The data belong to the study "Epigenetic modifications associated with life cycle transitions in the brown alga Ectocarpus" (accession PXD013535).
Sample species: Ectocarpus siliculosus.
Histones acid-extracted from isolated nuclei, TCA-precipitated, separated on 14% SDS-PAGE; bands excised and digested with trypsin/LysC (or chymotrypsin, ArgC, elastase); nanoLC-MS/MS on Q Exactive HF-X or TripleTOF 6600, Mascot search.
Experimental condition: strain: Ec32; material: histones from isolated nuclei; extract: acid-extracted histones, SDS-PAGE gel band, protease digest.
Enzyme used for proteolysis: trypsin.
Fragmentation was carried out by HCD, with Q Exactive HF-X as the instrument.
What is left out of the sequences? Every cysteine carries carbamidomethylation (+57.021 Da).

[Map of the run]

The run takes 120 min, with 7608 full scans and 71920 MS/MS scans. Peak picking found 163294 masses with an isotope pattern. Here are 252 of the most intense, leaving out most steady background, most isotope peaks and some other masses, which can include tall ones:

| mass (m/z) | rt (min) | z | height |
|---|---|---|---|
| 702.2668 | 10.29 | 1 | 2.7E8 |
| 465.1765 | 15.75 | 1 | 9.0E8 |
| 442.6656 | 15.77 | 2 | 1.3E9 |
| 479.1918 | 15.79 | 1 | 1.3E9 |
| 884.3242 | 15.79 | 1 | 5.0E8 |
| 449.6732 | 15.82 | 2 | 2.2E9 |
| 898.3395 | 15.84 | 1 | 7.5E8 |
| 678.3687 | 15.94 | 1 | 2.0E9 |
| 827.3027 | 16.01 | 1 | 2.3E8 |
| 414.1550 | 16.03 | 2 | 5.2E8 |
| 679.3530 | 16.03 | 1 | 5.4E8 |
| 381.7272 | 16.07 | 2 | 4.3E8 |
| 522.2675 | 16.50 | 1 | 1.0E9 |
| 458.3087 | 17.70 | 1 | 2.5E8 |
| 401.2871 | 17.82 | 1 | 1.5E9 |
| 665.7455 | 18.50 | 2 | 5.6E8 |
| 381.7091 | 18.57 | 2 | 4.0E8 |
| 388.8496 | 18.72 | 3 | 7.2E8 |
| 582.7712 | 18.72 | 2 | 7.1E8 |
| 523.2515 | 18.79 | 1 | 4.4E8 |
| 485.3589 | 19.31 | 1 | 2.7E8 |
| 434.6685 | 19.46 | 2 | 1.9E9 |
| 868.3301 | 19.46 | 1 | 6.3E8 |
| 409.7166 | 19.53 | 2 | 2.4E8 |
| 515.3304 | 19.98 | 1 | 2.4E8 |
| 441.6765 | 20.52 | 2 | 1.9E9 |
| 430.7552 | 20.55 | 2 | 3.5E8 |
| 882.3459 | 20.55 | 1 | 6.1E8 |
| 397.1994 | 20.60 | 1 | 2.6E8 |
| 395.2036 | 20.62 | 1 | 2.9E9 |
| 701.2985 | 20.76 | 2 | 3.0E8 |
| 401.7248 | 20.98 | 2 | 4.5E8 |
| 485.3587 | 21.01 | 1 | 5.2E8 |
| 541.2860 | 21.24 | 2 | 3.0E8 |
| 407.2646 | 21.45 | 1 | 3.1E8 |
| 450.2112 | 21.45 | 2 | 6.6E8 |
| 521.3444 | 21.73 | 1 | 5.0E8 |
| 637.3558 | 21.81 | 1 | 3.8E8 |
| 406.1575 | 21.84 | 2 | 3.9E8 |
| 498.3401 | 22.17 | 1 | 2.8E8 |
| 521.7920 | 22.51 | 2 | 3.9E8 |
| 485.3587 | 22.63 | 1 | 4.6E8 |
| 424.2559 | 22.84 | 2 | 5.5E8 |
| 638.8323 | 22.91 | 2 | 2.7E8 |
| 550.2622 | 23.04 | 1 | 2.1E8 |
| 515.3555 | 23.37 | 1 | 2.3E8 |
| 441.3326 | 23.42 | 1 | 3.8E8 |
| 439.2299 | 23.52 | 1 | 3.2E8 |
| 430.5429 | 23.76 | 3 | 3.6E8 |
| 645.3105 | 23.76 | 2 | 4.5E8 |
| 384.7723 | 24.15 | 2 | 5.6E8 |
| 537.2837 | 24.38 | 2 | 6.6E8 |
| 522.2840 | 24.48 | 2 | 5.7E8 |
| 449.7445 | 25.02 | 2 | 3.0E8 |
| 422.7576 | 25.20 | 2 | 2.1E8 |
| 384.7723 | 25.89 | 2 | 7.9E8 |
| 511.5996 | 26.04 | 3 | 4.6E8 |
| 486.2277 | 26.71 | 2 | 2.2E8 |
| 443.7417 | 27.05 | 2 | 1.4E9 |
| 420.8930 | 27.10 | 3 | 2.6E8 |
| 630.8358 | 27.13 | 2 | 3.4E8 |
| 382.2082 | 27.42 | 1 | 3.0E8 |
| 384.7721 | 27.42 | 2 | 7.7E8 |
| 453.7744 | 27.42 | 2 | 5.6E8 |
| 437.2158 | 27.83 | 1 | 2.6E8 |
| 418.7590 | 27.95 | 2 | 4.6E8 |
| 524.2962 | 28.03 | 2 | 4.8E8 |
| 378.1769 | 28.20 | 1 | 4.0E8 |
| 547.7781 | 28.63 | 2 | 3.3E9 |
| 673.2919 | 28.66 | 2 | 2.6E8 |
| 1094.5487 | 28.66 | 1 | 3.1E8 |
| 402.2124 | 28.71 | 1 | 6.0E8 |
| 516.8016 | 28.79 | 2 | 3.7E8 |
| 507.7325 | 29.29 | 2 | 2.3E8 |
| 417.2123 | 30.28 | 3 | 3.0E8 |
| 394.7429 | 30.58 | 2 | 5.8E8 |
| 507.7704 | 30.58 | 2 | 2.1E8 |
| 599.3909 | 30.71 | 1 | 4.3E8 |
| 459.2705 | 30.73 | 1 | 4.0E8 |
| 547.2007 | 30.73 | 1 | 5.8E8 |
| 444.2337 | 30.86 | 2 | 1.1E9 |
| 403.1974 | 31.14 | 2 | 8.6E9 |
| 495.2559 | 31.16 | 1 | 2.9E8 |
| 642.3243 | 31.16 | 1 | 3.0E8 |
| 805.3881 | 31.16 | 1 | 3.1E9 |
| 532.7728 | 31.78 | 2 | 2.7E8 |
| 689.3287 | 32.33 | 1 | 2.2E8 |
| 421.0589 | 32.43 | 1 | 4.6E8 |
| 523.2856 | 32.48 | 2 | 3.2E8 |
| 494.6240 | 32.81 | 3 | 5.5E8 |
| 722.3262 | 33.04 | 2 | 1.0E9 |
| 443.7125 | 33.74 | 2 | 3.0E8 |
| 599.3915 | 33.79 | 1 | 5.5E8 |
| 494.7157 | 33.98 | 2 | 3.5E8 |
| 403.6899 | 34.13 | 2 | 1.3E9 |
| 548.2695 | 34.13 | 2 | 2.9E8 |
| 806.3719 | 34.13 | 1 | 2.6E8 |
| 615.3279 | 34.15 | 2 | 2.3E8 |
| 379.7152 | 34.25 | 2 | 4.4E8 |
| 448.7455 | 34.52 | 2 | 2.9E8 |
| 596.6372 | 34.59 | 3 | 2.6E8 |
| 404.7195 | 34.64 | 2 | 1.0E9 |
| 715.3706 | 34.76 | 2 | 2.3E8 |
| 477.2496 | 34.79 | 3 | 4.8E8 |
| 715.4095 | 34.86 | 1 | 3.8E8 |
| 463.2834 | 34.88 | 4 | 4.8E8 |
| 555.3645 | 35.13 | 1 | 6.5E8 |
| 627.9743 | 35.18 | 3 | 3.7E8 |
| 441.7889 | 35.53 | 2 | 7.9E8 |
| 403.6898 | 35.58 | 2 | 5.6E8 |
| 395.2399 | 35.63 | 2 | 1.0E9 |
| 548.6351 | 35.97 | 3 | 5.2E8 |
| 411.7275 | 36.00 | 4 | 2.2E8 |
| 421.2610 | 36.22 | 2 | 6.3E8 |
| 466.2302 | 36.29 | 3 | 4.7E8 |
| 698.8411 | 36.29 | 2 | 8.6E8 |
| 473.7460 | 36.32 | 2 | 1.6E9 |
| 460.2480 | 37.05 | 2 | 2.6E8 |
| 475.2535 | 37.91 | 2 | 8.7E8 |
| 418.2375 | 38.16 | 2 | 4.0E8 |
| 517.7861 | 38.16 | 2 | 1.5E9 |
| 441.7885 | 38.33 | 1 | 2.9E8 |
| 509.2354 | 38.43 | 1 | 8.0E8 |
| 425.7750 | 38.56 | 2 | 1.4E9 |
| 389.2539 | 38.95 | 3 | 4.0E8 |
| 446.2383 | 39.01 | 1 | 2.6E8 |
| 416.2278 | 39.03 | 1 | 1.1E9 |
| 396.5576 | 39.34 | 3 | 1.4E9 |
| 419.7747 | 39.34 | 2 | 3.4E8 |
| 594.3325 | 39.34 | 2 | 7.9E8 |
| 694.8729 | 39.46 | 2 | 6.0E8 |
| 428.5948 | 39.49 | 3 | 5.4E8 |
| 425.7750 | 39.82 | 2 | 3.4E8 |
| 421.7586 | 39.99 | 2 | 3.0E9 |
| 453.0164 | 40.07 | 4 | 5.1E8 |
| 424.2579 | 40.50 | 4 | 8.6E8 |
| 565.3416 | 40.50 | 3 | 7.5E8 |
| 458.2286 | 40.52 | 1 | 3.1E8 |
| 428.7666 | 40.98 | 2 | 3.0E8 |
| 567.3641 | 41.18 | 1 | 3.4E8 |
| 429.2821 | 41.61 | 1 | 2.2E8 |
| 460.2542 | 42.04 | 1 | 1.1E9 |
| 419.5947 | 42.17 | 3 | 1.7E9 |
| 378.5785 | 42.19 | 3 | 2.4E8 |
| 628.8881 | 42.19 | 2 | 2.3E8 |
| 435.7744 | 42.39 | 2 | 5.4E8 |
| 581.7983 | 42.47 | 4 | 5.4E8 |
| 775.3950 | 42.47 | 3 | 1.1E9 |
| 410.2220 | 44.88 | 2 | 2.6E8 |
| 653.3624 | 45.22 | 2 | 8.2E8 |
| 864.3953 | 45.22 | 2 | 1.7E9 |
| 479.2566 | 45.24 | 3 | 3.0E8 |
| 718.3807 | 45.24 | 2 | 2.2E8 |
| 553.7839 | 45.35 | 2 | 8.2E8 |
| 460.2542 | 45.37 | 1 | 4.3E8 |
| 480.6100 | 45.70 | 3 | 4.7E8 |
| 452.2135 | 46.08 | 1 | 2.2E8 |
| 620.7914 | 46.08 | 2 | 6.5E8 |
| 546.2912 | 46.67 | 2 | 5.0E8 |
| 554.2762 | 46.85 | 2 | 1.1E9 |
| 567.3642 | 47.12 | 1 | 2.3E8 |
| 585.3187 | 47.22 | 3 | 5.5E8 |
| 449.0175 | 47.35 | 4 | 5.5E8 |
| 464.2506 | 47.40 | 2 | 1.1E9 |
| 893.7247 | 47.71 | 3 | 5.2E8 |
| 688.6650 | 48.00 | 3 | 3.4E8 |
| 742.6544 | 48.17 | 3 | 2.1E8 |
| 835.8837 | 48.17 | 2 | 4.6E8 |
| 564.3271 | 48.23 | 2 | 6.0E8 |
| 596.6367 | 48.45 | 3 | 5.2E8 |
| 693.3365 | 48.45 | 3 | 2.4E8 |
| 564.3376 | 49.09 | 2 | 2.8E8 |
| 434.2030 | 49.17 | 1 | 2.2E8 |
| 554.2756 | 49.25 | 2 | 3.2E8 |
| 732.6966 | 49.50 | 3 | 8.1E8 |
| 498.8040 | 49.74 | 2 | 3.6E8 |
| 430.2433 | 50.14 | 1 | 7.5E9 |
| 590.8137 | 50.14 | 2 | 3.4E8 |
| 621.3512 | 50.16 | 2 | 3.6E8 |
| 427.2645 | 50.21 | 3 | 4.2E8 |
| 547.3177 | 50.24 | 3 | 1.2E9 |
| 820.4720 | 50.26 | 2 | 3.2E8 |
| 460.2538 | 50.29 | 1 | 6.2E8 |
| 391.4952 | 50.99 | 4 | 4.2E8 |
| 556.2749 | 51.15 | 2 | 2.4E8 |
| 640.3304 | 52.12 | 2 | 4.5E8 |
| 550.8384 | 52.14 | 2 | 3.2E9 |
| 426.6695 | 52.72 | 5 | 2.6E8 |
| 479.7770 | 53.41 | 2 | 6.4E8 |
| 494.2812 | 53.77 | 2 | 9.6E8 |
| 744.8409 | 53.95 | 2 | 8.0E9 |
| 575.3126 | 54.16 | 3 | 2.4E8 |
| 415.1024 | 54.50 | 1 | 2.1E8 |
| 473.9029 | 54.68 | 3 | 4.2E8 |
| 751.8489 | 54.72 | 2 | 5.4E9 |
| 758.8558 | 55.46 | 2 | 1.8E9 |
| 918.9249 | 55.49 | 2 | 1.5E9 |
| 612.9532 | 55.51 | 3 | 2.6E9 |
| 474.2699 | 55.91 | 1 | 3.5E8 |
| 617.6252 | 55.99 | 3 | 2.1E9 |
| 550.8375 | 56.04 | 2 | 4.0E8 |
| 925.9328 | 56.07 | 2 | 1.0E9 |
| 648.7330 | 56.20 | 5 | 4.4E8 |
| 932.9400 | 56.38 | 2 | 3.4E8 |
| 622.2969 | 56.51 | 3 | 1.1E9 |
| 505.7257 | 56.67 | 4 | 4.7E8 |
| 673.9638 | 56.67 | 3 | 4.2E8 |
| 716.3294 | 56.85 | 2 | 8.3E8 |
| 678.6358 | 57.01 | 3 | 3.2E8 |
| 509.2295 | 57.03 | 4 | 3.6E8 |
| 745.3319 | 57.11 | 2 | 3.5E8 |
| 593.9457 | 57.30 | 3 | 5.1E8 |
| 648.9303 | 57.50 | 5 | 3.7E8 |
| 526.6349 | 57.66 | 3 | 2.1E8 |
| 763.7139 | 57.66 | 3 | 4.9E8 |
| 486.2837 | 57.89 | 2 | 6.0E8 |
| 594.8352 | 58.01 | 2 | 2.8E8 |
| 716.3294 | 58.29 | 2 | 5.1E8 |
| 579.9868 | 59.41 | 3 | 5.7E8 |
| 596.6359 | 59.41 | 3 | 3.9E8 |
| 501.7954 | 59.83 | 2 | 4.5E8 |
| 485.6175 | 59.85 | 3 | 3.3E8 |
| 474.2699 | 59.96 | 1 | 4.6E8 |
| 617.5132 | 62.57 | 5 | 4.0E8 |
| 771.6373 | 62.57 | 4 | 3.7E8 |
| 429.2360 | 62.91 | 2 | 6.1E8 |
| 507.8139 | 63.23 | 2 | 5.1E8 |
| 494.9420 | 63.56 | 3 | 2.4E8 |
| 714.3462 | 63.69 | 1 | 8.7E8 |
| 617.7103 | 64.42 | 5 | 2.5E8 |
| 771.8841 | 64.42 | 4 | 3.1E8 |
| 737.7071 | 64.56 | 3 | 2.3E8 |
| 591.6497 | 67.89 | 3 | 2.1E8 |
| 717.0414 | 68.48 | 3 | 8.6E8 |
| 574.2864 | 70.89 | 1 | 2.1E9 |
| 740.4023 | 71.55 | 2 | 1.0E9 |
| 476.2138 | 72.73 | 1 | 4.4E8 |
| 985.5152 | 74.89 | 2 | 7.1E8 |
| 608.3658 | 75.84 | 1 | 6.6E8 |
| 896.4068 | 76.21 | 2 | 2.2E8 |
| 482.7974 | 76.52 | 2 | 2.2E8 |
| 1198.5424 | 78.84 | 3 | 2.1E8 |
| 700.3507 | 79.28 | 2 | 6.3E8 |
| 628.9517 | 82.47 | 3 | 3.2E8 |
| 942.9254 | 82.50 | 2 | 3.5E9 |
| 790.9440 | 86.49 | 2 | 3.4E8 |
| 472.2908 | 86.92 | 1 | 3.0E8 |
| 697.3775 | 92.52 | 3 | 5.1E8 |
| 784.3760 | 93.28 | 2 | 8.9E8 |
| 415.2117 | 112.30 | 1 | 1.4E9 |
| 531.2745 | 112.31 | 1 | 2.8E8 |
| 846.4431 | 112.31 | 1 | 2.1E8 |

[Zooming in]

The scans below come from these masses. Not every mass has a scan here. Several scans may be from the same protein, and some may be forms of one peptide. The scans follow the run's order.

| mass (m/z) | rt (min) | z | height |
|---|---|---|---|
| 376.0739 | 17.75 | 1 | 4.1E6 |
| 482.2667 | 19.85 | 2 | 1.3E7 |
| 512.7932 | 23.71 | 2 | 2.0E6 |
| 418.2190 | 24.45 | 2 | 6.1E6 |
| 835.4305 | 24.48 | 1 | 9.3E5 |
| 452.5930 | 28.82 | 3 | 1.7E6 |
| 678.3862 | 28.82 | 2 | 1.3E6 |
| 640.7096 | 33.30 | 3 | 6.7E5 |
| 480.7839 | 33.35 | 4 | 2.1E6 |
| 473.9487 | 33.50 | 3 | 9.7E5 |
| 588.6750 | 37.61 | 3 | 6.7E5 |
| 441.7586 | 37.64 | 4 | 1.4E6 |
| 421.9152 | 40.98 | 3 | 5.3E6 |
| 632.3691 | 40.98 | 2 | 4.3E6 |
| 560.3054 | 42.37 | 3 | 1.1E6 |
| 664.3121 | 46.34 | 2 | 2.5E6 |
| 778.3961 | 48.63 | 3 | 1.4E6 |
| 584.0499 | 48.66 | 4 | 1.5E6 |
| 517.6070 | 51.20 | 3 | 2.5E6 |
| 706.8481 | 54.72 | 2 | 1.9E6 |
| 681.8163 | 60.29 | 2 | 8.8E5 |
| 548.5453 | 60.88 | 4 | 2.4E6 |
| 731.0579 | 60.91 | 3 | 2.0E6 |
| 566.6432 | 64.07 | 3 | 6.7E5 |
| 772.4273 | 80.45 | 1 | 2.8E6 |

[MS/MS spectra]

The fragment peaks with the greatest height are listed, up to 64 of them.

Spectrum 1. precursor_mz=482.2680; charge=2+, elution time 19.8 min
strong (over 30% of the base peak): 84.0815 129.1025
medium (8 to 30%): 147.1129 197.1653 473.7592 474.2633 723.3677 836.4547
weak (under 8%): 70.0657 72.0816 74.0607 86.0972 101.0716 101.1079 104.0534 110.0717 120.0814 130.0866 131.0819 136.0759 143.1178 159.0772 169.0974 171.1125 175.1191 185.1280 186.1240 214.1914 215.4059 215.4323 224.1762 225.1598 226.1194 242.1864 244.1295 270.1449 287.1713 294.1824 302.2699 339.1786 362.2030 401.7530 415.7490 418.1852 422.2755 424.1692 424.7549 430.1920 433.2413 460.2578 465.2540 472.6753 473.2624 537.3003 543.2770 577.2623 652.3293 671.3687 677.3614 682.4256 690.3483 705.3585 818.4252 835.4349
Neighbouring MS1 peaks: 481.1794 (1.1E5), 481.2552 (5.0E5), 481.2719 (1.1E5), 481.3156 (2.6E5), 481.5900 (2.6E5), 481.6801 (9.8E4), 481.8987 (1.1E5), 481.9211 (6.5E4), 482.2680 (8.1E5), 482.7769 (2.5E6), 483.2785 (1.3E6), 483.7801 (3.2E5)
Putative IDs:
1) KGTPFASQK (confidence 0.99)
Source protein: Small ribosomal subunit protein uS11c (rps11, D1J732)
Ions assigned: 129.1025 [y1-H2O]; 84.0815 [Imm-K-NH3]; 147.1129 [y1]; 473.2624 [parent-H2O(2+)]; 130.0866 [y1-NH3]; 101.1079 [a1]; 677.3614 [y6]; 186.1240 [b2]; 120.0814 [Imm-F]; 835.4349 [y8]; 287.1713 [b3]; 70.0657 [Imm-P]; 362.2030 [y3]; 74.0607 [Imm-T]; 433.2413 [y4]; 101.0716 [Imm-Q]; 270.1449 [b3-NH3]; 169.0974 [b2-NH3]
Probable second peptide in the scan: KIADDKFK, 2+, precursor 482.78. Ions: 242.1864 [b2]; 294.1824 [y2]; 422.2755 [y3]; 537.3003 [y4]; 543.2770 [b5]; 652.3293 [y5]; 671.3687 [b6]; 723.3677 [y6]; 836.4547 [y7]

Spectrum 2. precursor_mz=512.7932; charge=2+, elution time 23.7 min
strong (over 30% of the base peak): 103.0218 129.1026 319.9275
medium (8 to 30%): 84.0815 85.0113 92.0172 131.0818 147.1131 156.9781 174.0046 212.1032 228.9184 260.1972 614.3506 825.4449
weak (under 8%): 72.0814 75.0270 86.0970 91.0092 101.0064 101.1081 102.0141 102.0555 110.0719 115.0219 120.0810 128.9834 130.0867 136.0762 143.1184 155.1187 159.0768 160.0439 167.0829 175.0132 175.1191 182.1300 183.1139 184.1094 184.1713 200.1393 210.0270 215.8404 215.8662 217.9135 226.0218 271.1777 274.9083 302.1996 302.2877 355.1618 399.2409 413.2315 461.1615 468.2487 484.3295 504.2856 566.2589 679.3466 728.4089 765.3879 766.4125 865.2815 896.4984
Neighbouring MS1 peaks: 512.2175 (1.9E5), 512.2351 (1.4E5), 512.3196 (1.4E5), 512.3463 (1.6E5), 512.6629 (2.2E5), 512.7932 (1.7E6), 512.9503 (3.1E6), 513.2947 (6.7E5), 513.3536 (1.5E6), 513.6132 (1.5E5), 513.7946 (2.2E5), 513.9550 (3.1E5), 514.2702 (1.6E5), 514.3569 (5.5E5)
Putative IDs:
1) KAPNPAADIK (confidence 0.99)
Source protein: Plant heme peroxidase family profile domain-containing protein (Esi_0064_0006, D8LR83)
Ions assigned: 129.1026 [y1-H2O]; 260.1972 [y2]; 84.0815 [Imm-K-NH3]; 614.3506 [y6]; 825.4449 [y8]; 147.1131 [y1]; 130.0867 [y1-NH3]; 413.2315 [y8(2+)]; 765.3879 [b8]; 86.0970 [Imm-L/I]; 200.1393 [b2]; 101.1081 [a1]; 183.1139 [b2-NH3]; 182.1300 [b2-H2O]; 504.2856 [parent-NH3(2+)]

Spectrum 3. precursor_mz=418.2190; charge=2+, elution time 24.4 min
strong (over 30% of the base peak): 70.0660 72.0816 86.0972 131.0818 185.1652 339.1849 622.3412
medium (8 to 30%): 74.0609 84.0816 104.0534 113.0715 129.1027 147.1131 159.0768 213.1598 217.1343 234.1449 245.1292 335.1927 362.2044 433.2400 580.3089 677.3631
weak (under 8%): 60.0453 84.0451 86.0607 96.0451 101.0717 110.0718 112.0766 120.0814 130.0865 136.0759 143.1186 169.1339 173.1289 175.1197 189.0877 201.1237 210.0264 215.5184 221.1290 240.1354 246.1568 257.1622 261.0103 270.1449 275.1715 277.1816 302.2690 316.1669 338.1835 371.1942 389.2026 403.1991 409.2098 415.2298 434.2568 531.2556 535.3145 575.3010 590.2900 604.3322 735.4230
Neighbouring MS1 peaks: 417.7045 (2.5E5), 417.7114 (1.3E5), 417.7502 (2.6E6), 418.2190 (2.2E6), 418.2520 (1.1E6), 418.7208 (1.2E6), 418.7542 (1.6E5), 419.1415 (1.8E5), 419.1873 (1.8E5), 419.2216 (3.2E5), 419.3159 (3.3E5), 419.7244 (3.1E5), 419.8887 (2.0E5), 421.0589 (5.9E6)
Compared with scan 1, the neutral mass is about 128.10 Da lighter. Recurring here: scan 1's y1, y3, y4 and y6. Shifted by that mass: that scan's b3 to 159.0768 (b2 here).
Putative IDs:
1) GTPFASQK (confidence 0.99)
Source protein: Small ribosomal subunit protein uS11c (rps11, D1J732)
Ions assigned: 339.1849 [y6(2+)]; 70.0660 [Imm-P]; 131.0818 [a2]; 159.0768 [b2]; 433.2400 [y4]; 129.1027 [y1-H2O]; 580.3089 [y5]; 677.3631 [y6]; 147.1131 [y1]; 84.0816 [Imm-K-NH3]; 74.0609 [Imm-T]; 362.2044 [y3]; 130.0865 [y1-NH3]; 316.1669 [internal PFA]; 101.0717 [Imm-Q]; 120.0814 [Imm-F]; 84.0451 [Imm-Q-NH3]; 275.1715 [y2]; 403.1991 [b4]; 415.2298 [y4-H2O]; 257.1622 [y2-H2O]; 531.2556 [internal PFASQ]; 60.0453 [Imm-S]

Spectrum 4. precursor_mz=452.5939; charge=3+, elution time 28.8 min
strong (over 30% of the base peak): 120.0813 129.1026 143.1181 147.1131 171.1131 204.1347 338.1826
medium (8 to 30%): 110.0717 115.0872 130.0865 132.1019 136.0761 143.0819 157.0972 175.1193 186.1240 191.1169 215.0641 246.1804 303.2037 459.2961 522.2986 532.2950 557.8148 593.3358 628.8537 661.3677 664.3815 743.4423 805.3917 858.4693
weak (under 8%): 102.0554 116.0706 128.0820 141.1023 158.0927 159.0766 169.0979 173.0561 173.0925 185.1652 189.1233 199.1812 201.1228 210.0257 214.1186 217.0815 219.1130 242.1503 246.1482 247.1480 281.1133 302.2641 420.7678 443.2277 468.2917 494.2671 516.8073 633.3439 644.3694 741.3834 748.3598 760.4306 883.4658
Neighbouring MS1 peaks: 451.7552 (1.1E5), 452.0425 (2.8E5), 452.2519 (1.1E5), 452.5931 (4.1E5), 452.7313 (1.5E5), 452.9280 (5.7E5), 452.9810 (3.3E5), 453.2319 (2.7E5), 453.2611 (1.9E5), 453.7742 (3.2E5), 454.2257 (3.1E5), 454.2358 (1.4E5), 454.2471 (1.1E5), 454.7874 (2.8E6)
Putative IDs:
1) VAAAGKDGGGIGVVGK (confidence 0.99)
Source protein: Plant heme peroxidase family profile domain-containing protein (Esi_0064_0006, D8LR83)
Ions assigned: 129.1026 [y1-H2O]; 143.1181 [a2]; 171.1131 [b2]; 147.1131 [y1]; 204.1347 [y2]; 186.1240 [y2-H2O]; 593.3358 [y14(2+)]; 858.4693 [y10]; 303.2037 [y3]; 628.8537 [y15(2+)]; 130.0865 [y1-NH3]; 557.8148 [y13(2+)]; 522.2986 [y12(2+)]; 743.4423 [y9]; 459.2961 [y5]; 242.1503 [b3]; 214.1186 [internal AAA]

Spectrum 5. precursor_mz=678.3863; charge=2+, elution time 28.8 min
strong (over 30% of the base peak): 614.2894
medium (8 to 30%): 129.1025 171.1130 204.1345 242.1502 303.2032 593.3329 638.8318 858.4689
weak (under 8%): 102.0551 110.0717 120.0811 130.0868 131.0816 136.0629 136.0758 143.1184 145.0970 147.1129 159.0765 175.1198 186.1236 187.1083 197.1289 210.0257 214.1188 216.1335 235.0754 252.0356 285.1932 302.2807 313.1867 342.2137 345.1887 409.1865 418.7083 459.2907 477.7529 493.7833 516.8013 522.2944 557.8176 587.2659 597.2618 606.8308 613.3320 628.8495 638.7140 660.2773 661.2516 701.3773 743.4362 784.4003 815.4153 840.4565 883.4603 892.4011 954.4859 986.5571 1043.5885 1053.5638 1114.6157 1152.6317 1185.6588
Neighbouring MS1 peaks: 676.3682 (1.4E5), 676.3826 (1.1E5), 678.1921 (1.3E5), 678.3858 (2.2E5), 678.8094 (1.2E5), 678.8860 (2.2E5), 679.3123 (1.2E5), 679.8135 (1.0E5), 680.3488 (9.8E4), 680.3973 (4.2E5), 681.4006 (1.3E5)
The same neutral mass as scan 4, in a different charge state and at about the same time. Shared peaks include that scan's y3, y5, y9, y10, y12(2+), y13(2+), y14(2+) and y15(2+).
Putative IDs:
1) VAAAGKDGGGIGVVGK (confidence 0.99)
Source protein: Plant heme peroxidase family profile domain-containing protein (Esi_0064_0006, D8LR83)
Ions assigned: 129.1025 [y1-H2O]; 204.1345 [y2]; 242.1502 [b3]; 303.2032 [y3]; 593.3329 [y14(2+)]; 171.1130 [b2]; 858.4689 [y10]; 1043.5885 [y12]; 557.8176 [y13(2+)]; 628.8495 [y15(2+)]; 147.1129 [y1]; 1053.5638 [b13]; 186.1236 [y2-H2O]; 143.1184 [a2]; 522.2944 [y12(2+)]; 459.2907 [y5]; 743.4362 [y9]; 1114.6157 [y13]; 986.5571 [y11]; 954.4859 [b12]; 285.1932 [y3-H2O]; 313.1867 [b4]; 1152.6317 [b14]; 493.7833 [y11(2+)]; 477.7529 [b12(2+)]; 130.0868 [y1-NH3]; 613.3320 [b7]; 840.4565 [y10-H2O]; 784.4003 [b10]; 1185.6588 [y14]; 214.1188 [internal AAA]; 187.1083 [y2-NH3]

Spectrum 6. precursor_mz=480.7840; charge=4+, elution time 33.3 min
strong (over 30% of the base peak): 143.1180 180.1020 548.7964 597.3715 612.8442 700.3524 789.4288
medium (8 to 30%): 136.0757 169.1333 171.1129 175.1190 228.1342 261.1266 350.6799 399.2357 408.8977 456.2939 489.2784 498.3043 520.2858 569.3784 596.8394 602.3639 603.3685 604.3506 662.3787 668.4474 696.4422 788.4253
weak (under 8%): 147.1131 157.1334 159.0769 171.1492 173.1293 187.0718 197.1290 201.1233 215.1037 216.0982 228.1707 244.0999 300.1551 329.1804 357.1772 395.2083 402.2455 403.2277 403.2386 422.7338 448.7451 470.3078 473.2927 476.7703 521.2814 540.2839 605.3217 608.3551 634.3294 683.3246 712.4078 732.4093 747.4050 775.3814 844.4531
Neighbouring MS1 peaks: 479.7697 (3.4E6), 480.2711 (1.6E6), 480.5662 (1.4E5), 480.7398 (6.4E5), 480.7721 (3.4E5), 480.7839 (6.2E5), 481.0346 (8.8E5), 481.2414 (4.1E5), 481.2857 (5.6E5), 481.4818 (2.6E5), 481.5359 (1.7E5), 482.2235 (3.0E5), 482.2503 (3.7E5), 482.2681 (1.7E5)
Putative IDs:
1) RLEVVVKGSGPGREPAIR (confidence 0.99)
Source protein: Small ribosomal subunit protein uS11c (rps11, D1J732)
Ions assigned: 548.7964 [y11(2+)]; 612.8442 [y12(2+)]; 597.3715 [b5]; 498.3043 [b4]; 175.1190 [y1]; 696.4422 [b6]; 662.3787 [y13(2+)]; 668.4474 [a6]; 569.3784 [a5]; 399.2357 [b3]; 520.2858 [y10(2+)]; 408.8977 [y12(3+)]; 456.2939 [y4]; 476.7703 [y9(2+)]; 540.2839 [y11-NH3(2+)]; 470.3078 [a4]
Probable second peptide in the scan: AVGEISGAVR, 2+, precursor 479.77. Ions: 171.1129 [b2]; 228.1342 [b3]; 357.1772 [b4]; 402.2455 [y4]; 489.2784 [y5]; 602.3639 [y6]; 788.4253 [y8]

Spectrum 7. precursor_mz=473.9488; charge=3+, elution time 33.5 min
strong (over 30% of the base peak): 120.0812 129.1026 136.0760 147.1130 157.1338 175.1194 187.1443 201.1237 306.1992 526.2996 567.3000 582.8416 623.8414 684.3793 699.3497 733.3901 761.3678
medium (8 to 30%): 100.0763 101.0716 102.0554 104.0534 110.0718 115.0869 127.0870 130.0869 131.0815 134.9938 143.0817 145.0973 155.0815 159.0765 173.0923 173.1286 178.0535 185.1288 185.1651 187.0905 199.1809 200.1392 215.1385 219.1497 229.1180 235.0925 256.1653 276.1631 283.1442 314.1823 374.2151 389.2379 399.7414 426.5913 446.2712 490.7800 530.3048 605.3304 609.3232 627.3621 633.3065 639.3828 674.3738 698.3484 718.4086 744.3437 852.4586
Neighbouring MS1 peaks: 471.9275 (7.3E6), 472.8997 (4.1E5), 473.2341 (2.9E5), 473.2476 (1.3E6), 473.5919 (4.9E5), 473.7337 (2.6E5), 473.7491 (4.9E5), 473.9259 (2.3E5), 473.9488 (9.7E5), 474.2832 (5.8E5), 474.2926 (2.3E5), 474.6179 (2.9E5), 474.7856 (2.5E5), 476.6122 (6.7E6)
Putative IDs:
1) AALIAKDTYGLKR (confidence 0.99)
Source protein: Small ribosomal subunit protein uS11c (rps11, D1J732)
Ions assigned: 175.1194 [y1]; 526.2996 [y9(2+)]; 136.0760 [Imm-Y]; 582.8416 [y10(2+)]; 115.0869 [a2]; 852.4586 [y7]; 143.0817 [b2]; 256.1653 [b3]; 490.7800 [y8(2+)]; 639.3828 [y11(2+)]; 426.5913 [y11(3+)]; 200.1392 [y3-NH3(2+)]
Probable second peptide in the scan: MMGPGVAAGR, 2+, precursor 473.73. Ions: 374.2151 [y4]; 530.3048 [y6]; 627.3621 [y7]; 684.3793 [y8]

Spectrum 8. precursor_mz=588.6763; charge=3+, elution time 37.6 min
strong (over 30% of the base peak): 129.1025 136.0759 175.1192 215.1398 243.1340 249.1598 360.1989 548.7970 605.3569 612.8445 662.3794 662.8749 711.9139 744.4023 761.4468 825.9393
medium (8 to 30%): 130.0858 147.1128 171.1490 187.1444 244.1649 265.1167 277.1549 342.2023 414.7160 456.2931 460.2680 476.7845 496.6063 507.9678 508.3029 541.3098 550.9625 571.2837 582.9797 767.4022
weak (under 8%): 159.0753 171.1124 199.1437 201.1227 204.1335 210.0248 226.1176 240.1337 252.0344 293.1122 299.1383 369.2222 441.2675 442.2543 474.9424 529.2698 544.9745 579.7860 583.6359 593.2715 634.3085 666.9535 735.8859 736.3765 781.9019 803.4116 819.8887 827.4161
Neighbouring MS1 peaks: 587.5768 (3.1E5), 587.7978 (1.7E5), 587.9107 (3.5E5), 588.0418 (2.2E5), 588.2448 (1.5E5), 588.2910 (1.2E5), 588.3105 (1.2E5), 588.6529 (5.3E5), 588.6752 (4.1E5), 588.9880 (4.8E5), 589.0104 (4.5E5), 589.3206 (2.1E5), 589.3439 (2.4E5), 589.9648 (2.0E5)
Compared with scan 6, the neutral mass is about 156.10 Da lighter. The peaks in common include scan 6's y1, y4, y11(2+), y12(2+) and y13(2+). Moved by the same mass: that scan's b3 to 243.1340 (b2 here), b4 to 342.2023 (b3 here), b5 to 441.2675 (b4 here).
Putative IDs:
1) LEVVVKGSGPGREPAIR (confidence 0.90)
Source protein: Small ribosomal subunit protein uS11c (rps11, D1J732)
Ions assigned: 662.8749 [y13(2+) 13C]; 662.3794 [y13(2+)]; 711.9139 [y14(2+)]; 243.1340 [b2]; 612.8445 [y12(2+)]; 761.4468 [y15(2+)]; 175.1192 [y1]; 215.1398 [a2]; 548.7970 [y11(2+)]; 342.2023 [b3]; 508.3029 [y15(3+) 13C]; 507.9678 [y15(3+)]; 456.2931 [y4]; 441.2675 [b4]; 474.9424 [y14(3+)]

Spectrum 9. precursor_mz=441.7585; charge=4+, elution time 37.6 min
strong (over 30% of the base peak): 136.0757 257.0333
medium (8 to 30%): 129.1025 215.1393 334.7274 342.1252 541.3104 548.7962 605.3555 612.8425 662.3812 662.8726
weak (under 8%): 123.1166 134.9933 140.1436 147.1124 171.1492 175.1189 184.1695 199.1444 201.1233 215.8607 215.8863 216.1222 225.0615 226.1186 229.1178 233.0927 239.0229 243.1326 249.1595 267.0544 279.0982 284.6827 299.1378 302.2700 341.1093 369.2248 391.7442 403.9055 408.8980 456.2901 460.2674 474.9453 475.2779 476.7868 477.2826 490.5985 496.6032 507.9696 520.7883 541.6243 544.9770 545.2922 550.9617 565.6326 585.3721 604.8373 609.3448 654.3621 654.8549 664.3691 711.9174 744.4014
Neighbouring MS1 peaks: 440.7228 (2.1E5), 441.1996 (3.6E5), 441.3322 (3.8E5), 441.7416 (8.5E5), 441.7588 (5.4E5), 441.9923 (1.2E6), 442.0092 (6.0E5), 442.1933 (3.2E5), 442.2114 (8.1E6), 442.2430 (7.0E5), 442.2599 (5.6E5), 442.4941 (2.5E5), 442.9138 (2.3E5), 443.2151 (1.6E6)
The same neutral mass as scan 8, in a different charge state and at about the same time. Shared peaks include scan 8's y1, y4, y11(2+), y12(2+), y13(2+), y14(2+), y14(3+) and y15(3+).
Putative IDs:
1) LEVVVKGSGPGREPAIR (confidence 0.90)
Source protein: Small ribosomal subunit protein uS11c (rps11, D1J732)
Ions assigned: 548.7962 [y11(2+)]; 612.8425 [y12(2+)]; 662.3812 [y13(2+)]; 215.1393 [a2]; 175.1189 [y1]; 243.1326 [b2]; 711.9174 [y14(2+)]; 507.9696 [y15(3+)]; 408.8980 [y12(3+)]; 456.2901 [y4]; 654.8549 [b13(2+)]; 475.2779 [b10-NH3(2+)]; 474.9453 [y14(3+)]

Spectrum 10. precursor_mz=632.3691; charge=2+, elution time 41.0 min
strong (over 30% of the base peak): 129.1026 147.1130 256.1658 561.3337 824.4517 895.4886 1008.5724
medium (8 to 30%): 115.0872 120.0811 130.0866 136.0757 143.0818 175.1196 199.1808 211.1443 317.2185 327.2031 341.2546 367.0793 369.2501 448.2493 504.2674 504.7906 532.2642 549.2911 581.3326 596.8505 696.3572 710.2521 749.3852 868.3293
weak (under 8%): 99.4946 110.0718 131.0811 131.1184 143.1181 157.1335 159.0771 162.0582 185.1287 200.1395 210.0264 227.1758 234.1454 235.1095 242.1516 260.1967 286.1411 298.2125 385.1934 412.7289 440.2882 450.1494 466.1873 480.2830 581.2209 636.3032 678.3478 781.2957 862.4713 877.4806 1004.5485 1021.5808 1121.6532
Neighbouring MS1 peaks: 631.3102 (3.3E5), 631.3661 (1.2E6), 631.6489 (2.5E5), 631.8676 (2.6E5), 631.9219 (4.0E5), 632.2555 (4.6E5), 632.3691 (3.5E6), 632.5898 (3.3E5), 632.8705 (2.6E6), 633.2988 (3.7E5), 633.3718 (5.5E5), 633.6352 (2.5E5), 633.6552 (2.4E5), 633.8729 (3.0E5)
Compared with scan 7, the neutral mass is about 156.10 Da lighter. The peaks in common include scan 7's b2 and b3. Moved by the same mass, divided by the ion's charge: that scan's y7 to 696.3572 (y6 here), y8(2+) to 412.7289 (y7(2+) here), y9(2+) to 448.2493 (y8(2+) here), y10(2+) to 504.7906 (y9(2+) here), y11(2+) to 561.3337 (y10(2+) here).
Putative IDs:
1) AALIAKDTYGLK (confidence 0.99)
Source protein: Small ribosomal subunit protein uS11c (rps11, D1J732)
Ions assigned: 256.1658 [b3]; 895.4886 [y8]; 129.1026 [y1-H2O]; 147.1130 [y1]; 824.4517 [y7]; 561.3337 [y10(2+)]; 1008.5724 [y9]; 143.0818 [b2]; 504.7906 [y9(2+)]; 696.3572 [y6]; 199.1808 [internal LI-CO]; 130.0866 [y1-NH3]; 369.2501 [b4]; 581.3326 [y5]; 341.2546 [a4]; 115.0872 [a2]; 596.8505 [y11(2+)]; 317.2185 [y3]; 448.2493 [y8(2+)]; 136.0757 [Imm-Y]; 227.1758 [internal LI]; 480.2830 [y4]; 1121.6532 [y10]; 185.1287 [internal AL]; 157.1335 [internal AL-CO]; 260.1967 [y2]; 200.1395 [internal AK]; 678.3478 [y6-H2O]; 298.2125 [internal ALI]; 412.7289 [y7(2+)]; 440.2882 [b5]; 1004.5485 [b10]; 877.4806 [y8-H2O]

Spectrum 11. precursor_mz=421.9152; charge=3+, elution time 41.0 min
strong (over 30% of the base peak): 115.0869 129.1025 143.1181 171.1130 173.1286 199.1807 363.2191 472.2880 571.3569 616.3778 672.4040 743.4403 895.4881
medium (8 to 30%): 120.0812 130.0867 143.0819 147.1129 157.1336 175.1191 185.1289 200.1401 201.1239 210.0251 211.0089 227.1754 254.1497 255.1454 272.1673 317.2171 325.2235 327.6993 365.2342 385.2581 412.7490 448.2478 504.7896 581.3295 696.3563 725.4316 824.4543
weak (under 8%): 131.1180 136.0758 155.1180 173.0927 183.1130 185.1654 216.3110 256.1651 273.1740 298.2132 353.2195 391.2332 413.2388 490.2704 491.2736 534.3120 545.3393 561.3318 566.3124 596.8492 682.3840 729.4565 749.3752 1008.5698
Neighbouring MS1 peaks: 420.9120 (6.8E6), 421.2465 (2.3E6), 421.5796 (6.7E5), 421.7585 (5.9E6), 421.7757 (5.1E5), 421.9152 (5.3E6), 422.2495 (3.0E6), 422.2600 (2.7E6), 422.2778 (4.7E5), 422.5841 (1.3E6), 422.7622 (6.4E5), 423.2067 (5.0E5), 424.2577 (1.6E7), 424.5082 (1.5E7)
The same neutral mass as scan 10, at another charge and at about the same time. Shared peaks include that scan's y6, y7, y8, y8(2+), y9, y9(2+), y10(2+) and y11(2+).
Putative IDs:
1) AALIAKDTYGLK (confidence 0.99)
Source protein: Small ribosomal subunit protein uS11c (rps11, D1J732)
Ions assigned: 129.1025 [y1-H2O]; 115.0869 [a2]; 895.4881 [y8]; 143.0819 [b2]; 696.3563 [y6]; 147.1129 [y1]; 448.2478 [y8(2+)]; 504.7896 [y9(2+)]; 824.4543 [y7]; 130.0867 [y1-NH3]; 581.3295 [y5]; 317.2171 [y3]; 561.3318 [y10(2+)]; 136.0758 [Imm-Y]; 1008.5698 [y9]; 298.2132 [internal ALI]; 256.1651 [b3]; 596.8492 [y11(2+)]
Probable second peptide in the scan: VATVSLPR, 2+, precursor 421.76. Ions: 171.1130 [b2]; 175.1191 [y1]; 385.2581 [y3]; 472.2880 [y4]; 571.3569 [y5]; 672.4040 [y6]; 743.4403 [y7]

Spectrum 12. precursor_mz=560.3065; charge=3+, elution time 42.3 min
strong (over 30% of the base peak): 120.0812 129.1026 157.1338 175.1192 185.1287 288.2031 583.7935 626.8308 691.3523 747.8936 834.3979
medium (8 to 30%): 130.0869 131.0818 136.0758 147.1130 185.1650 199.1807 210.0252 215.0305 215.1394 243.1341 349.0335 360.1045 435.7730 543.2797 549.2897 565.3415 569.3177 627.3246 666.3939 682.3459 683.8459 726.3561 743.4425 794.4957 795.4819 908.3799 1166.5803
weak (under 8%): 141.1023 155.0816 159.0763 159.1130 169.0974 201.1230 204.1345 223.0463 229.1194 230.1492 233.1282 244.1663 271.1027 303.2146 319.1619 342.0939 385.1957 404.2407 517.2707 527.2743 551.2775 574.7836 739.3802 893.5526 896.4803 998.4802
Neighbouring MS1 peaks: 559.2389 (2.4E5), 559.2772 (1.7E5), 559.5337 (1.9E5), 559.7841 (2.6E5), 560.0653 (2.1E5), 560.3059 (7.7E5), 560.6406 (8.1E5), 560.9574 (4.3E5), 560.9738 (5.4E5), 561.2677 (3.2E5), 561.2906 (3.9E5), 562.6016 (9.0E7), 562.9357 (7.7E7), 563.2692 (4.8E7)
Putative IDs:
1) ALLEDDEVKTYVRK (confidence 0.99)
Source protein: Plant heme peroxidase family profile domain-containing protein (Esi_0064_0006, D8LR83)
Ions assigned: 157.1338 [a2]; 129.1026 [y1-H2O]; 747.8936 [y12(2+)]; 691.3523 [y11(2+)]; 185.1287 [b2]; 626.8308 [y10(2+)]; 666.3939 [y5]; 794.4957 [y6]; 136.0758 [Imm-Y]; 215.1394 [internal LE-CO]; 243.1341 [internal LE]; 682.3459 [y11-H2O(2+)]; 147.1130 [y1]; 569.3177 [y9(2+)]; 130.0869 [y1-NH3]; 565.3415 [y4]; 360.1045 [internal EDD]; 230.1492 [internal KT]; 893.5526 [y7]; 739.3802 [y12-NH3(2+)]; 201.1230 [internal EV-CO]; 303.2146 [y2]; 229.1194 [internal EV]; 342.0939 [internal EDD-H2O]

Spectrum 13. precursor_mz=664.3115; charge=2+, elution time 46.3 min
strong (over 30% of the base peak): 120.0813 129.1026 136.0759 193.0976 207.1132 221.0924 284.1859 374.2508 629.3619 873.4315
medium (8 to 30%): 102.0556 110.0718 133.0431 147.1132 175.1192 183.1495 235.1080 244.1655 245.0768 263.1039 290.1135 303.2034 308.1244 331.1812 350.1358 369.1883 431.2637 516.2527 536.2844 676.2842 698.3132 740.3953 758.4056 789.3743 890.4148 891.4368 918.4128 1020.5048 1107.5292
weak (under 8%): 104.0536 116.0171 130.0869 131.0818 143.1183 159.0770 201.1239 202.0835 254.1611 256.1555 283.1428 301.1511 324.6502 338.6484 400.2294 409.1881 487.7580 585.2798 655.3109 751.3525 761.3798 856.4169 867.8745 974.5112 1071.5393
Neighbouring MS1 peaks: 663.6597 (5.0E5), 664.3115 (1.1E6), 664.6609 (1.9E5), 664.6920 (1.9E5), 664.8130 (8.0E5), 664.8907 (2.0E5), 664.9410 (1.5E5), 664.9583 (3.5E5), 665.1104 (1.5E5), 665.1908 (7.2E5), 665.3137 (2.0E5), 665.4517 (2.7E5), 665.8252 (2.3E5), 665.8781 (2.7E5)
Putative IDs:
1) GYSFDEPTGAGVK (confidence 0.99)
Source protein: Plant heme peroxidase family profile domain-containing protein (Esi_0064_0006, D8LR83)
Ions assigned: 193.0976 [a2]; 136.0759 [Imm-Y]; 629.3619 [y7]; 873.4315 [y9]; 221.0924 [b2]; 207.1132 [internal SF-CO]; 120.0813 [Imm-F]; 129.1026 [y1-H2O]; 1107.5292 [y11]; 308.1244 [b3]; 758.4056 [y8]; 1020.5048 [y10]; 235.1080 [internal SF]; 290.1135 [b3-H2O]; 102.0556 [Imm-E]; 147.1132 [y1]; 350.1358 [internal SFD]; 263.1039 [internal FD]; 303.2034 [y3]; 740.3953 [y8-H2O]; 431.2637 [y5]; 245.0768 [internal DE]; 131.0818 [internal TG-CO]; 655.3109 [parent-H2O(2+)]; 130.0869 [y1-NH3]; 159.0770 [internal TG]

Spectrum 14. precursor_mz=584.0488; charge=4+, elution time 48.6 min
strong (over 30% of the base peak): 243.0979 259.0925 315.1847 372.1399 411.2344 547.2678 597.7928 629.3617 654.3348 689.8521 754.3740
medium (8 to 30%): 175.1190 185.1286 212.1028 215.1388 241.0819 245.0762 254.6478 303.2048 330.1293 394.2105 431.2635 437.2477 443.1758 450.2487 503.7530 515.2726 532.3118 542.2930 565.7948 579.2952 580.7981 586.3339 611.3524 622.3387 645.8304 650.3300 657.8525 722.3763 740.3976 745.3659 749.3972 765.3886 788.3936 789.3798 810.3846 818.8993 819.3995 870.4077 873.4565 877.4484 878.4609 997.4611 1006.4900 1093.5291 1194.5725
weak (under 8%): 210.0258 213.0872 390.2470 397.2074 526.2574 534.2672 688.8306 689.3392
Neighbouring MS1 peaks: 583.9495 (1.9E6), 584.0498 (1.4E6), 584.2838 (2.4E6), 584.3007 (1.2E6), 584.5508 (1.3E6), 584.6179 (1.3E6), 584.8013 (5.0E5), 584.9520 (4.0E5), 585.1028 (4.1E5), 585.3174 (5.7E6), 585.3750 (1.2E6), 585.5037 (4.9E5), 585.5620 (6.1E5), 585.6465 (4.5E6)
Relative to scan 13, the neutral mass is about 1005.56 Da heavier. The peaks in common include that scan's y3, y5 and y7.
Putative IDs:
1) KAPNPAADIKGYSFDEPTGAGVK (confidence 0.90)
Source protein: Plant heme peroxidase family profile domain-containing protein (Esi_0064_0006, D8LR83)
Ions assigned: 629.3617 [y7]; 411.2344 [b4]; 315.1847 [y7(2+)]; 532.3118 [y6]; 443.1758 [internal DEPT]; 788.3936 [b15(2+)]; 431.2635 [y5]; 740.3976 [y8-H2O]; 303.2048 [y3]; 765.3886 [b8]; 394.2105 [b4-NH3]; 611.3524 [y7-H2O]; 254.6478 [b5(2+)]; 534.2672 [y21(4+)]

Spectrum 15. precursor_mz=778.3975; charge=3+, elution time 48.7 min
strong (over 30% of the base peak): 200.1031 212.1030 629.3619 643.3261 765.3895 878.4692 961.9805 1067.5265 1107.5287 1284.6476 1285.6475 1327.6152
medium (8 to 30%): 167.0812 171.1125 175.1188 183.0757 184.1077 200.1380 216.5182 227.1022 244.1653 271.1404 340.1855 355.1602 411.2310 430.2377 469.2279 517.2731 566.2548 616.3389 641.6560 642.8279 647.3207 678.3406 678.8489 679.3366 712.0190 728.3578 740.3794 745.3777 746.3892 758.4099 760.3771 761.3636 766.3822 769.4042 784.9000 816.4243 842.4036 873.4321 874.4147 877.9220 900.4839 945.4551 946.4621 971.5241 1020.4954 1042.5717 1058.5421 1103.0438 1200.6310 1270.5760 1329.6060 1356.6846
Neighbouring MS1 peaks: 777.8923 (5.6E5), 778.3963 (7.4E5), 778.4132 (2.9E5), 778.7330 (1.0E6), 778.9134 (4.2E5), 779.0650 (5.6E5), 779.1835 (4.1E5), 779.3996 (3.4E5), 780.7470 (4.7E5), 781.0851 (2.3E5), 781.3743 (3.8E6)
The same neutral mass as scan 14, at another charge and at about the same time. The peaks in common include scan 14's b4, b8 and y7.
Putative IDs:
1) KAPNPAADIKGYSFDEPTGAGVK (confidence 0.99)
Source protein: Plant heme peroxidase family profile domain-containing protein (Esi_0064_0006, D8LR83)
Ions assigned: 961.9805 [y19(2+)]; 1327.6152 [y13]; 1067.5265 [y21(2+)]; 629.3619 [y7]; 1107.5287 [y11]; 878.4692 [b9]; 765.3895 [b8]; 873.4321 [y9]; 758.4099 [y8]; 784.9000 [y15(2+)]; 712.0190 [y21(3+)]; 1020.4954 [y10]; 1103.0438 [y22(2+)]; 728.3578 [y14(2+)]; 355.1602 [internal PAAD]; 200.1380 [b2]; 566.2548 [internal PNPAAD]; 1270.5760 [y12]; 842.4036 [y16(2+)]; 411.2310 [b4]; 877.9220 [y17(2+)]

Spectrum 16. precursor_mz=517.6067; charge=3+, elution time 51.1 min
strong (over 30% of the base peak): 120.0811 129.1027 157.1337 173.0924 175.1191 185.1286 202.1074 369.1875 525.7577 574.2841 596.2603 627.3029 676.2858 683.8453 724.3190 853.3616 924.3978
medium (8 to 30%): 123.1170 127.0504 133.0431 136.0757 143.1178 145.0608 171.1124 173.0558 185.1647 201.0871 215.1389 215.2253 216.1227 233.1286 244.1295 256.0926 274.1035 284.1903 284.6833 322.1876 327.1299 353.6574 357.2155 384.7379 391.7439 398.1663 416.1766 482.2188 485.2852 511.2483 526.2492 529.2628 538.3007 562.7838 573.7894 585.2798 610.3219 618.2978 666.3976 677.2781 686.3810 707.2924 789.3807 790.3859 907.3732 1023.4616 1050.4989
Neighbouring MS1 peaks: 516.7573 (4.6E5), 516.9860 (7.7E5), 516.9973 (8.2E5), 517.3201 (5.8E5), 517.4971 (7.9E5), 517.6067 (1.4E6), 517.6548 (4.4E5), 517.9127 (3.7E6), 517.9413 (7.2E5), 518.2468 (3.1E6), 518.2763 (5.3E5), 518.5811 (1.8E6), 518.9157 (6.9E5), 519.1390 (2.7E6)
Against scan 12, this peptide measures about 128.10 Da lighter. Recurring here: that scan's b2. Moved by the same mass, divided by the ion's charge: scan 12's y2 to 175.1191 (y1 here), y5 to 538.3007 (y4 here), y6 to 666.3976 (y5 here), y10(2+) to 562.7838 (y9(2+) here), y11(2+) to 627.3029 (y10(2+) here).
Putative IDs:
1) ALLEDDEVKTYVR (confidence 0.99)
Source protein: Plant heme peroxidase family profile domain-containing protein (Esi_0064_0006, D8LR83)
Ions assigned: 157.1337 [a2]; 175.1191 [y1]; 185.1286 [b2]; 683.8453 [y11(2+)]; 627.3029 [y10(2+)]; 136.0757 [Imm-Y]; 562.7838 [y9(2+)]; 666.3976 [y5]; 538.3007 [y4]; 618.2978 [y10-H2O(2+)]; 357.2155 [internal EVK]
Probable second peptide in the scan: GDTAAIVAEQNCFR, 3+, precursor 517.91. Ions: 173.0558 [b2]; 274.1035 [b3]; 322.1876 [y2]; 416.1766 [b5]; 482.2188 [y3]; 529.2628 [b6]; 596.2603 [y4]; 724.3190 [y5]; 853.3616 [y6]; 924.3978 [y7]; 1023.4616 [y8]

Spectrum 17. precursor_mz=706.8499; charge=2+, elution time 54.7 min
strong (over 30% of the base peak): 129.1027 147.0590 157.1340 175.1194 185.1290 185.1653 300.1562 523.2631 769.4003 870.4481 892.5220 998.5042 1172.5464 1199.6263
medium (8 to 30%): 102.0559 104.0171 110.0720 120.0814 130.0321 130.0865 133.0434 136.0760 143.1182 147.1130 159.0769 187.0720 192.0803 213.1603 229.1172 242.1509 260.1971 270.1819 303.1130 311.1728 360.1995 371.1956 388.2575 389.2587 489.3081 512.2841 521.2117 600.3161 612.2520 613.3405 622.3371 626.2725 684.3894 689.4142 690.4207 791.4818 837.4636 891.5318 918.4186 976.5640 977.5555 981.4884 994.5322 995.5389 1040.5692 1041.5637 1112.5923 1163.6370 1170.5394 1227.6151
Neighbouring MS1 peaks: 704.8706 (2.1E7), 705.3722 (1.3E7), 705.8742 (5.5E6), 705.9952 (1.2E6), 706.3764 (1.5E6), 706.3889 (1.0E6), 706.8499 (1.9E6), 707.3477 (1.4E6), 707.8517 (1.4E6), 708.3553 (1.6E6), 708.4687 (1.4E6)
Putative IDs: unidentified

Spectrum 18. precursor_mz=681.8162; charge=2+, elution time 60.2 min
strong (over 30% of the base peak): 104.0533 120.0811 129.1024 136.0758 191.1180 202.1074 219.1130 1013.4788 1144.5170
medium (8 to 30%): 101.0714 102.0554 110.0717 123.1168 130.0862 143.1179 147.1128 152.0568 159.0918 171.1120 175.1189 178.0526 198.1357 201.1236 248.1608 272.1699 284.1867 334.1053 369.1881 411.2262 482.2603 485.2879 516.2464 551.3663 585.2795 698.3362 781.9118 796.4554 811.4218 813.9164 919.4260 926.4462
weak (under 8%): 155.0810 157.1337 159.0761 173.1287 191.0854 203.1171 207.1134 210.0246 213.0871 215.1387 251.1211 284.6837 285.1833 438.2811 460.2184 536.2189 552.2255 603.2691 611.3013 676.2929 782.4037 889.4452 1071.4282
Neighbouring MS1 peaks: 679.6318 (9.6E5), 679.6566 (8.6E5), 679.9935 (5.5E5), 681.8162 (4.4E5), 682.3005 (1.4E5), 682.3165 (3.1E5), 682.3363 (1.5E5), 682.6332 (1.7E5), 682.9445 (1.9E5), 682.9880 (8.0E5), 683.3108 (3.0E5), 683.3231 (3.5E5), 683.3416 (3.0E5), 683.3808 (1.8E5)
Putative IDs:
1) AFMSDLSEAYTK (confidence 0.99)
Source protein: Plant heme peroxidase family profile domain-containing protein (Esi_0064_0006, D8LR83)
Ions assigned: 120.0811 [Imm-F]; 191.1180 [a2]; 129.1024 [y1-H2O]; 219.1130 [b2]; 136.0758 [Imm-Y]; 1013.4788 [y9]; 104.0533 [Imm-M]; 1144.5170 [y10]; 147.1128 [y1]; 102.0554 [Imm-E]; 698.3362 [y6]; 926.4462 [y8]; 811.4218 [y7]; 130.0862 [y1-NH3]; 411.2262 [y3]; 248.1608 [y2]; 482.2603 [y4]; 334.1053 [internal MSD]; 201.1236 [internal LS]; 173.1287 [internal LS-CO]; 611.3013 [y5]

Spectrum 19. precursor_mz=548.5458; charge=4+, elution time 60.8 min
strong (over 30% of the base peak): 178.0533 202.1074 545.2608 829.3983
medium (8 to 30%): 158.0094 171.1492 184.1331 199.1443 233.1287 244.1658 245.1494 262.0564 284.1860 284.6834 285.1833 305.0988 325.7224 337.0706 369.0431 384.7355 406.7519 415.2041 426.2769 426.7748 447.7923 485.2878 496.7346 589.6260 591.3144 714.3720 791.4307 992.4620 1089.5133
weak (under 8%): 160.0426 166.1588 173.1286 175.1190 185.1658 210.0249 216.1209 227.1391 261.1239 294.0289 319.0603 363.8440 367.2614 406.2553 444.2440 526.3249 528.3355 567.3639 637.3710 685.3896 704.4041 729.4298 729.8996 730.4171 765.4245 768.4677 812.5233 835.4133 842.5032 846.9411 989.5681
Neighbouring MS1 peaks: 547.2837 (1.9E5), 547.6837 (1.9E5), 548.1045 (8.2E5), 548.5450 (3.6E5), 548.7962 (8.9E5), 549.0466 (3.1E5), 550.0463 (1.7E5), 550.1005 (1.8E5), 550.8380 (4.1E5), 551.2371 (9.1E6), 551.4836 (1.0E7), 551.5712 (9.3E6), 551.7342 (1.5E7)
Putative IDs:
1) VVSIKDVTFIPYN[Deamidated]GCRPPK (confidence 0.90)
Source protein: Small ribosomal subunit protein uS11c (rps11, D1J732)
Ions assigned: 545.2608 [y9(2+)]; 829.3983 [y7]; 171.1492 [a2]; 1089.5133 [y9]; 714.3720 [y6]; 992.4620 [y8]; 244.1658 [y2]; 496.7346 [y8(2+)]; 199.1443 [b2]; 415.2041 [y7(2+)]; 989.5681 [b9]; 227.1391 [y2-NH3]; 363.8440 [y9(3+)]; 842.5032 [b8]; 444.2440 [internal SIKD]

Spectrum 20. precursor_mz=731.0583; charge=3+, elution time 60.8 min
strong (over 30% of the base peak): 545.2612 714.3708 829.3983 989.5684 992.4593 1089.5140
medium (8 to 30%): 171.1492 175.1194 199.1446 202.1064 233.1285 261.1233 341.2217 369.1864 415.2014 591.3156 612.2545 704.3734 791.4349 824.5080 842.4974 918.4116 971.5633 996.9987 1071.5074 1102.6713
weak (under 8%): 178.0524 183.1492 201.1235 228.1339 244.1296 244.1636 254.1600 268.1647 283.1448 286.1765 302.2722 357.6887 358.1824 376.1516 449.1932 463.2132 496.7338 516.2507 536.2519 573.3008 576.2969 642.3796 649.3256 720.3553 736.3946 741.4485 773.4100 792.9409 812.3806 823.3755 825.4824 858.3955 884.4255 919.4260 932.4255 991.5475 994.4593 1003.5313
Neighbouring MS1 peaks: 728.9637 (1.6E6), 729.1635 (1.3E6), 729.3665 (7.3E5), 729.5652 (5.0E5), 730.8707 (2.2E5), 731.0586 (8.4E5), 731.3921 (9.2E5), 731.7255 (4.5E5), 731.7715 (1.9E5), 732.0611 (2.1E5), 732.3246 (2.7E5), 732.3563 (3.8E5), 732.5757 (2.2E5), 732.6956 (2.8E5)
Same neutral mass as scan 19, in a different charge state and at about the same time. The peaks in common include scan 19's y2, y6, y7, y7(2+), y8, y8(2+), y9 and y9(2+).
Putative IDs:
1) VVSIKDVTFIPYN[Deamidated]GCRPPK (confidence 0.99)
Source protein: Small ribosomal subunit protein uS11c (rps11, D1J732)
Ions assigned: 1089.5140 [y9]; 545.2612 [y9(2+)]; 829.3983 [y7]; 989.5684 [b9]; 714.3708 [y6]; 992.4593 [y8]; 233.1285 [internal PY-CO]; 842.4974 [b8]; 171.1492 [a2]; 199.1446 [b2]; 415.2014 [y7(2+)]; 261.1233 [internal PY]; 971.5633 [b9-H2O]; 341.2217 [y3]; 496.7338 [y8(2+)]; 357.6887 [y6(2+)]; 268.1647 [b3-H2O]; 741.4485 [b7]; 244.1636 [y2]; 286.1765 [b3]; 642.3796 [b6]; 376.1516 [internal PYN[Deamidated]]; 244.1296 [internal KD]; 254.1600 [internal RP]; 812.3806 [y7-NH3]; 201.1235 [internal SI]

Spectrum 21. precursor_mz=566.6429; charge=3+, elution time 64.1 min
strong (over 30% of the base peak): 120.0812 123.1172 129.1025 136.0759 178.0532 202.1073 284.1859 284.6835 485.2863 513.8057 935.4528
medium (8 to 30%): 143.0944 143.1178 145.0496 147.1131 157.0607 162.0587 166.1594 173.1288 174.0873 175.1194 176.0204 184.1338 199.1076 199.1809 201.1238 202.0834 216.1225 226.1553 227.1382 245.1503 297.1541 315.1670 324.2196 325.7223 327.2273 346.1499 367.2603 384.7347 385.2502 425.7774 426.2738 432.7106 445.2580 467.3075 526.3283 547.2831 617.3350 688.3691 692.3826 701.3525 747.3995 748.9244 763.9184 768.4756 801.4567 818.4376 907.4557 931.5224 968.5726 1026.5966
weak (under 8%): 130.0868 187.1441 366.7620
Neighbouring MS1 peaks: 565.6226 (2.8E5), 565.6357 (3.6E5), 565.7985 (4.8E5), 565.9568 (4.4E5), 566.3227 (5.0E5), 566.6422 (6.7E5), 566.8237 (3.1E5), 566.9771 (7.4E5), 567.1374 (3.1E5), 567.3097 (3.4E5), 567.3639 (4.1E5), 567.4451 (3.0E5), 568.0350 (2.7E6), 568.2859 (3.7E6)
Putative IDs:
1) NSLLEDPKLAPEMLK (confidence 0.99)
Source protein: Plant heme peroxidase family profile domain-containing protein (Esi_0064_0006, D8LR83)
Ions assigned: 129.1025 [y1-H2O]; 513.8057 [y9(2+)]; 801.4567 [y7]; 147.1131 [y1]; 202.0834 [b2]; 692.3826 [y12(2+)]; 617.3350 [y5]; 174.0873 [a2]; 688.3691 [y6]; 1026.5966 [y9]; 315.1670 [b3]; 748.9244 [y13(2+)]; 297.1541 [b3-H2O]; 130.0868 [y1-NH3]
Probable second peptide in the scan: SIIASIVSDAR, 2+, precursor 566.32. Ions: 175.1194 [y1]; 201.1238 [b2]; 547.2831 [y5]; 747.3995 [y7]; 818.4376 [y8]; 931.5224 [y9]

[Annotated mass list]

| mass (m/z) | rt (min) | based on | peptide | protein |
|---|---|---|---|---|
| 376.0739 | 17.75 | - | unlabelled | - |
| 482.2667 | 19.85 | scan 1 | KGTPFASQK | rps11 |
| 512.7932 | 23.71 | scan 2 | KAPNPAADIK | Plant heme peroxidase family profile domain-containing protein (D8LR83) |
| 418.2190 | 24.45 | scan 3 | GTPFASQK | rps11 |
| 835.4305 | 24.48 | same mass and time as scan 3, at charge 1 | GTPFASQK | rps11 |
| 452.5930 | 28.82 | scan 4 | VAAAGKDGGGIGVVGK | Plant heme peroxidase family profile domain-containing protein (D8LR83) |
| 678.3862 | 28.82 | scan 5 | VAAAGKDGGGIGVVGK | Plant heme peroxidase family profile domain-containing protein (D8LR83) |
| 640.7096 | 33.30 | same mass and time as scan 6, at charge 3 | RLEVVVKGSGPGREPAIR | rps11 |
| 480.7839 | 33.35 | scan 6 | RLEVVVKGSGPGREPAIR | rps11 |
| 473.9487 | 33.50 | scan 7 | AALIAKDTYGLKR | rps11 |
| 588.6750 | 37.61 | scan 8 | LEVVVKGSGPGREPAIR | rps11 |
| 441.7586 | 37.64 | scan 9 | LEVVVKGSGPGREPAIR | rps11 |
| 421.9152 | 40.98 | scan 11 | AALIAKDTYGLK | rps11 |
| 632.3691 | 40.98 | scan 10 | AALIAKDTYGLK | rps11 |
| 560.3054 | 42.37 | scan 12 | ALLEDDEVKTYVRK | Plant heme peroxidase family profile domain-containing protein (D8LR83) |
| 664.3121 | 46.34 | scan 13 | GYSFDEPTGAGVK | Plant heme peroxidase family profile domain-containing protein (D8LR83) |
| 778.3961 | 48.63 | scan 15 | KAPNPAADIKGYSFDEPTGAGVK | Plant heme peroxidase family profile domain-containing protein (D8LR83) |
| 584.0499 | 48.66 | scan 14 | KAPNPAADIKGYSFDEPTGAGVK | Plant heme peroxidase family profile domain-containing protein (D8LR83) |
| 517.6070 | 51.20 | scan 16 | ALLEDDEVKTYVR | Plant heme peroxidase family profile domain-containing protein (D8LR83) |
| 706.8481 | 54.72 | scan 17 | unlabelled | - |
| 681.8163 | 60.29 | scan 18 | AFMSDLSEAYTK | Plant heme peroxidase family profile domain-containing protein (D8LR83) |
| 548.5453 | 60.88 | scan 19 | VVSIKDVTFIPYN[Deamidated]GCRPPK | rps11 |
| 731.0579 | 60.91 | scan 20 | VVSIKDVTFIPYN[Deamidated]GCRPPK | rps11 |
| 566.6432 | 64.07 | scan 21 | NSLLEDPKLAPEMLK | Plant heme peroxidase family profile domain-containing protein (D8LR83) |
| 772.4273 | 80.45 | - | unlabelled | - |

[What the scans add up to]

- Scans 1, 3, 6, 7, 8, 9, 10, 11, 19 and 20: 7 peptides of Small ribosomal subunit protein uS11c (rps11, D1J732). These scans cover residues 50-58, 63-92 and 101-119 of its 123 residues.
- Scans 2, 4, 5, 12, 13, 14, 15, 16, 18 and 21: 8 peptides of Plant heme peroxidase family profile domain-containing protein (Esi_0064_0006, D8LR83). These scans cover residues 118-132, 219-241, 319-348 and 355-366 of its 380 residues.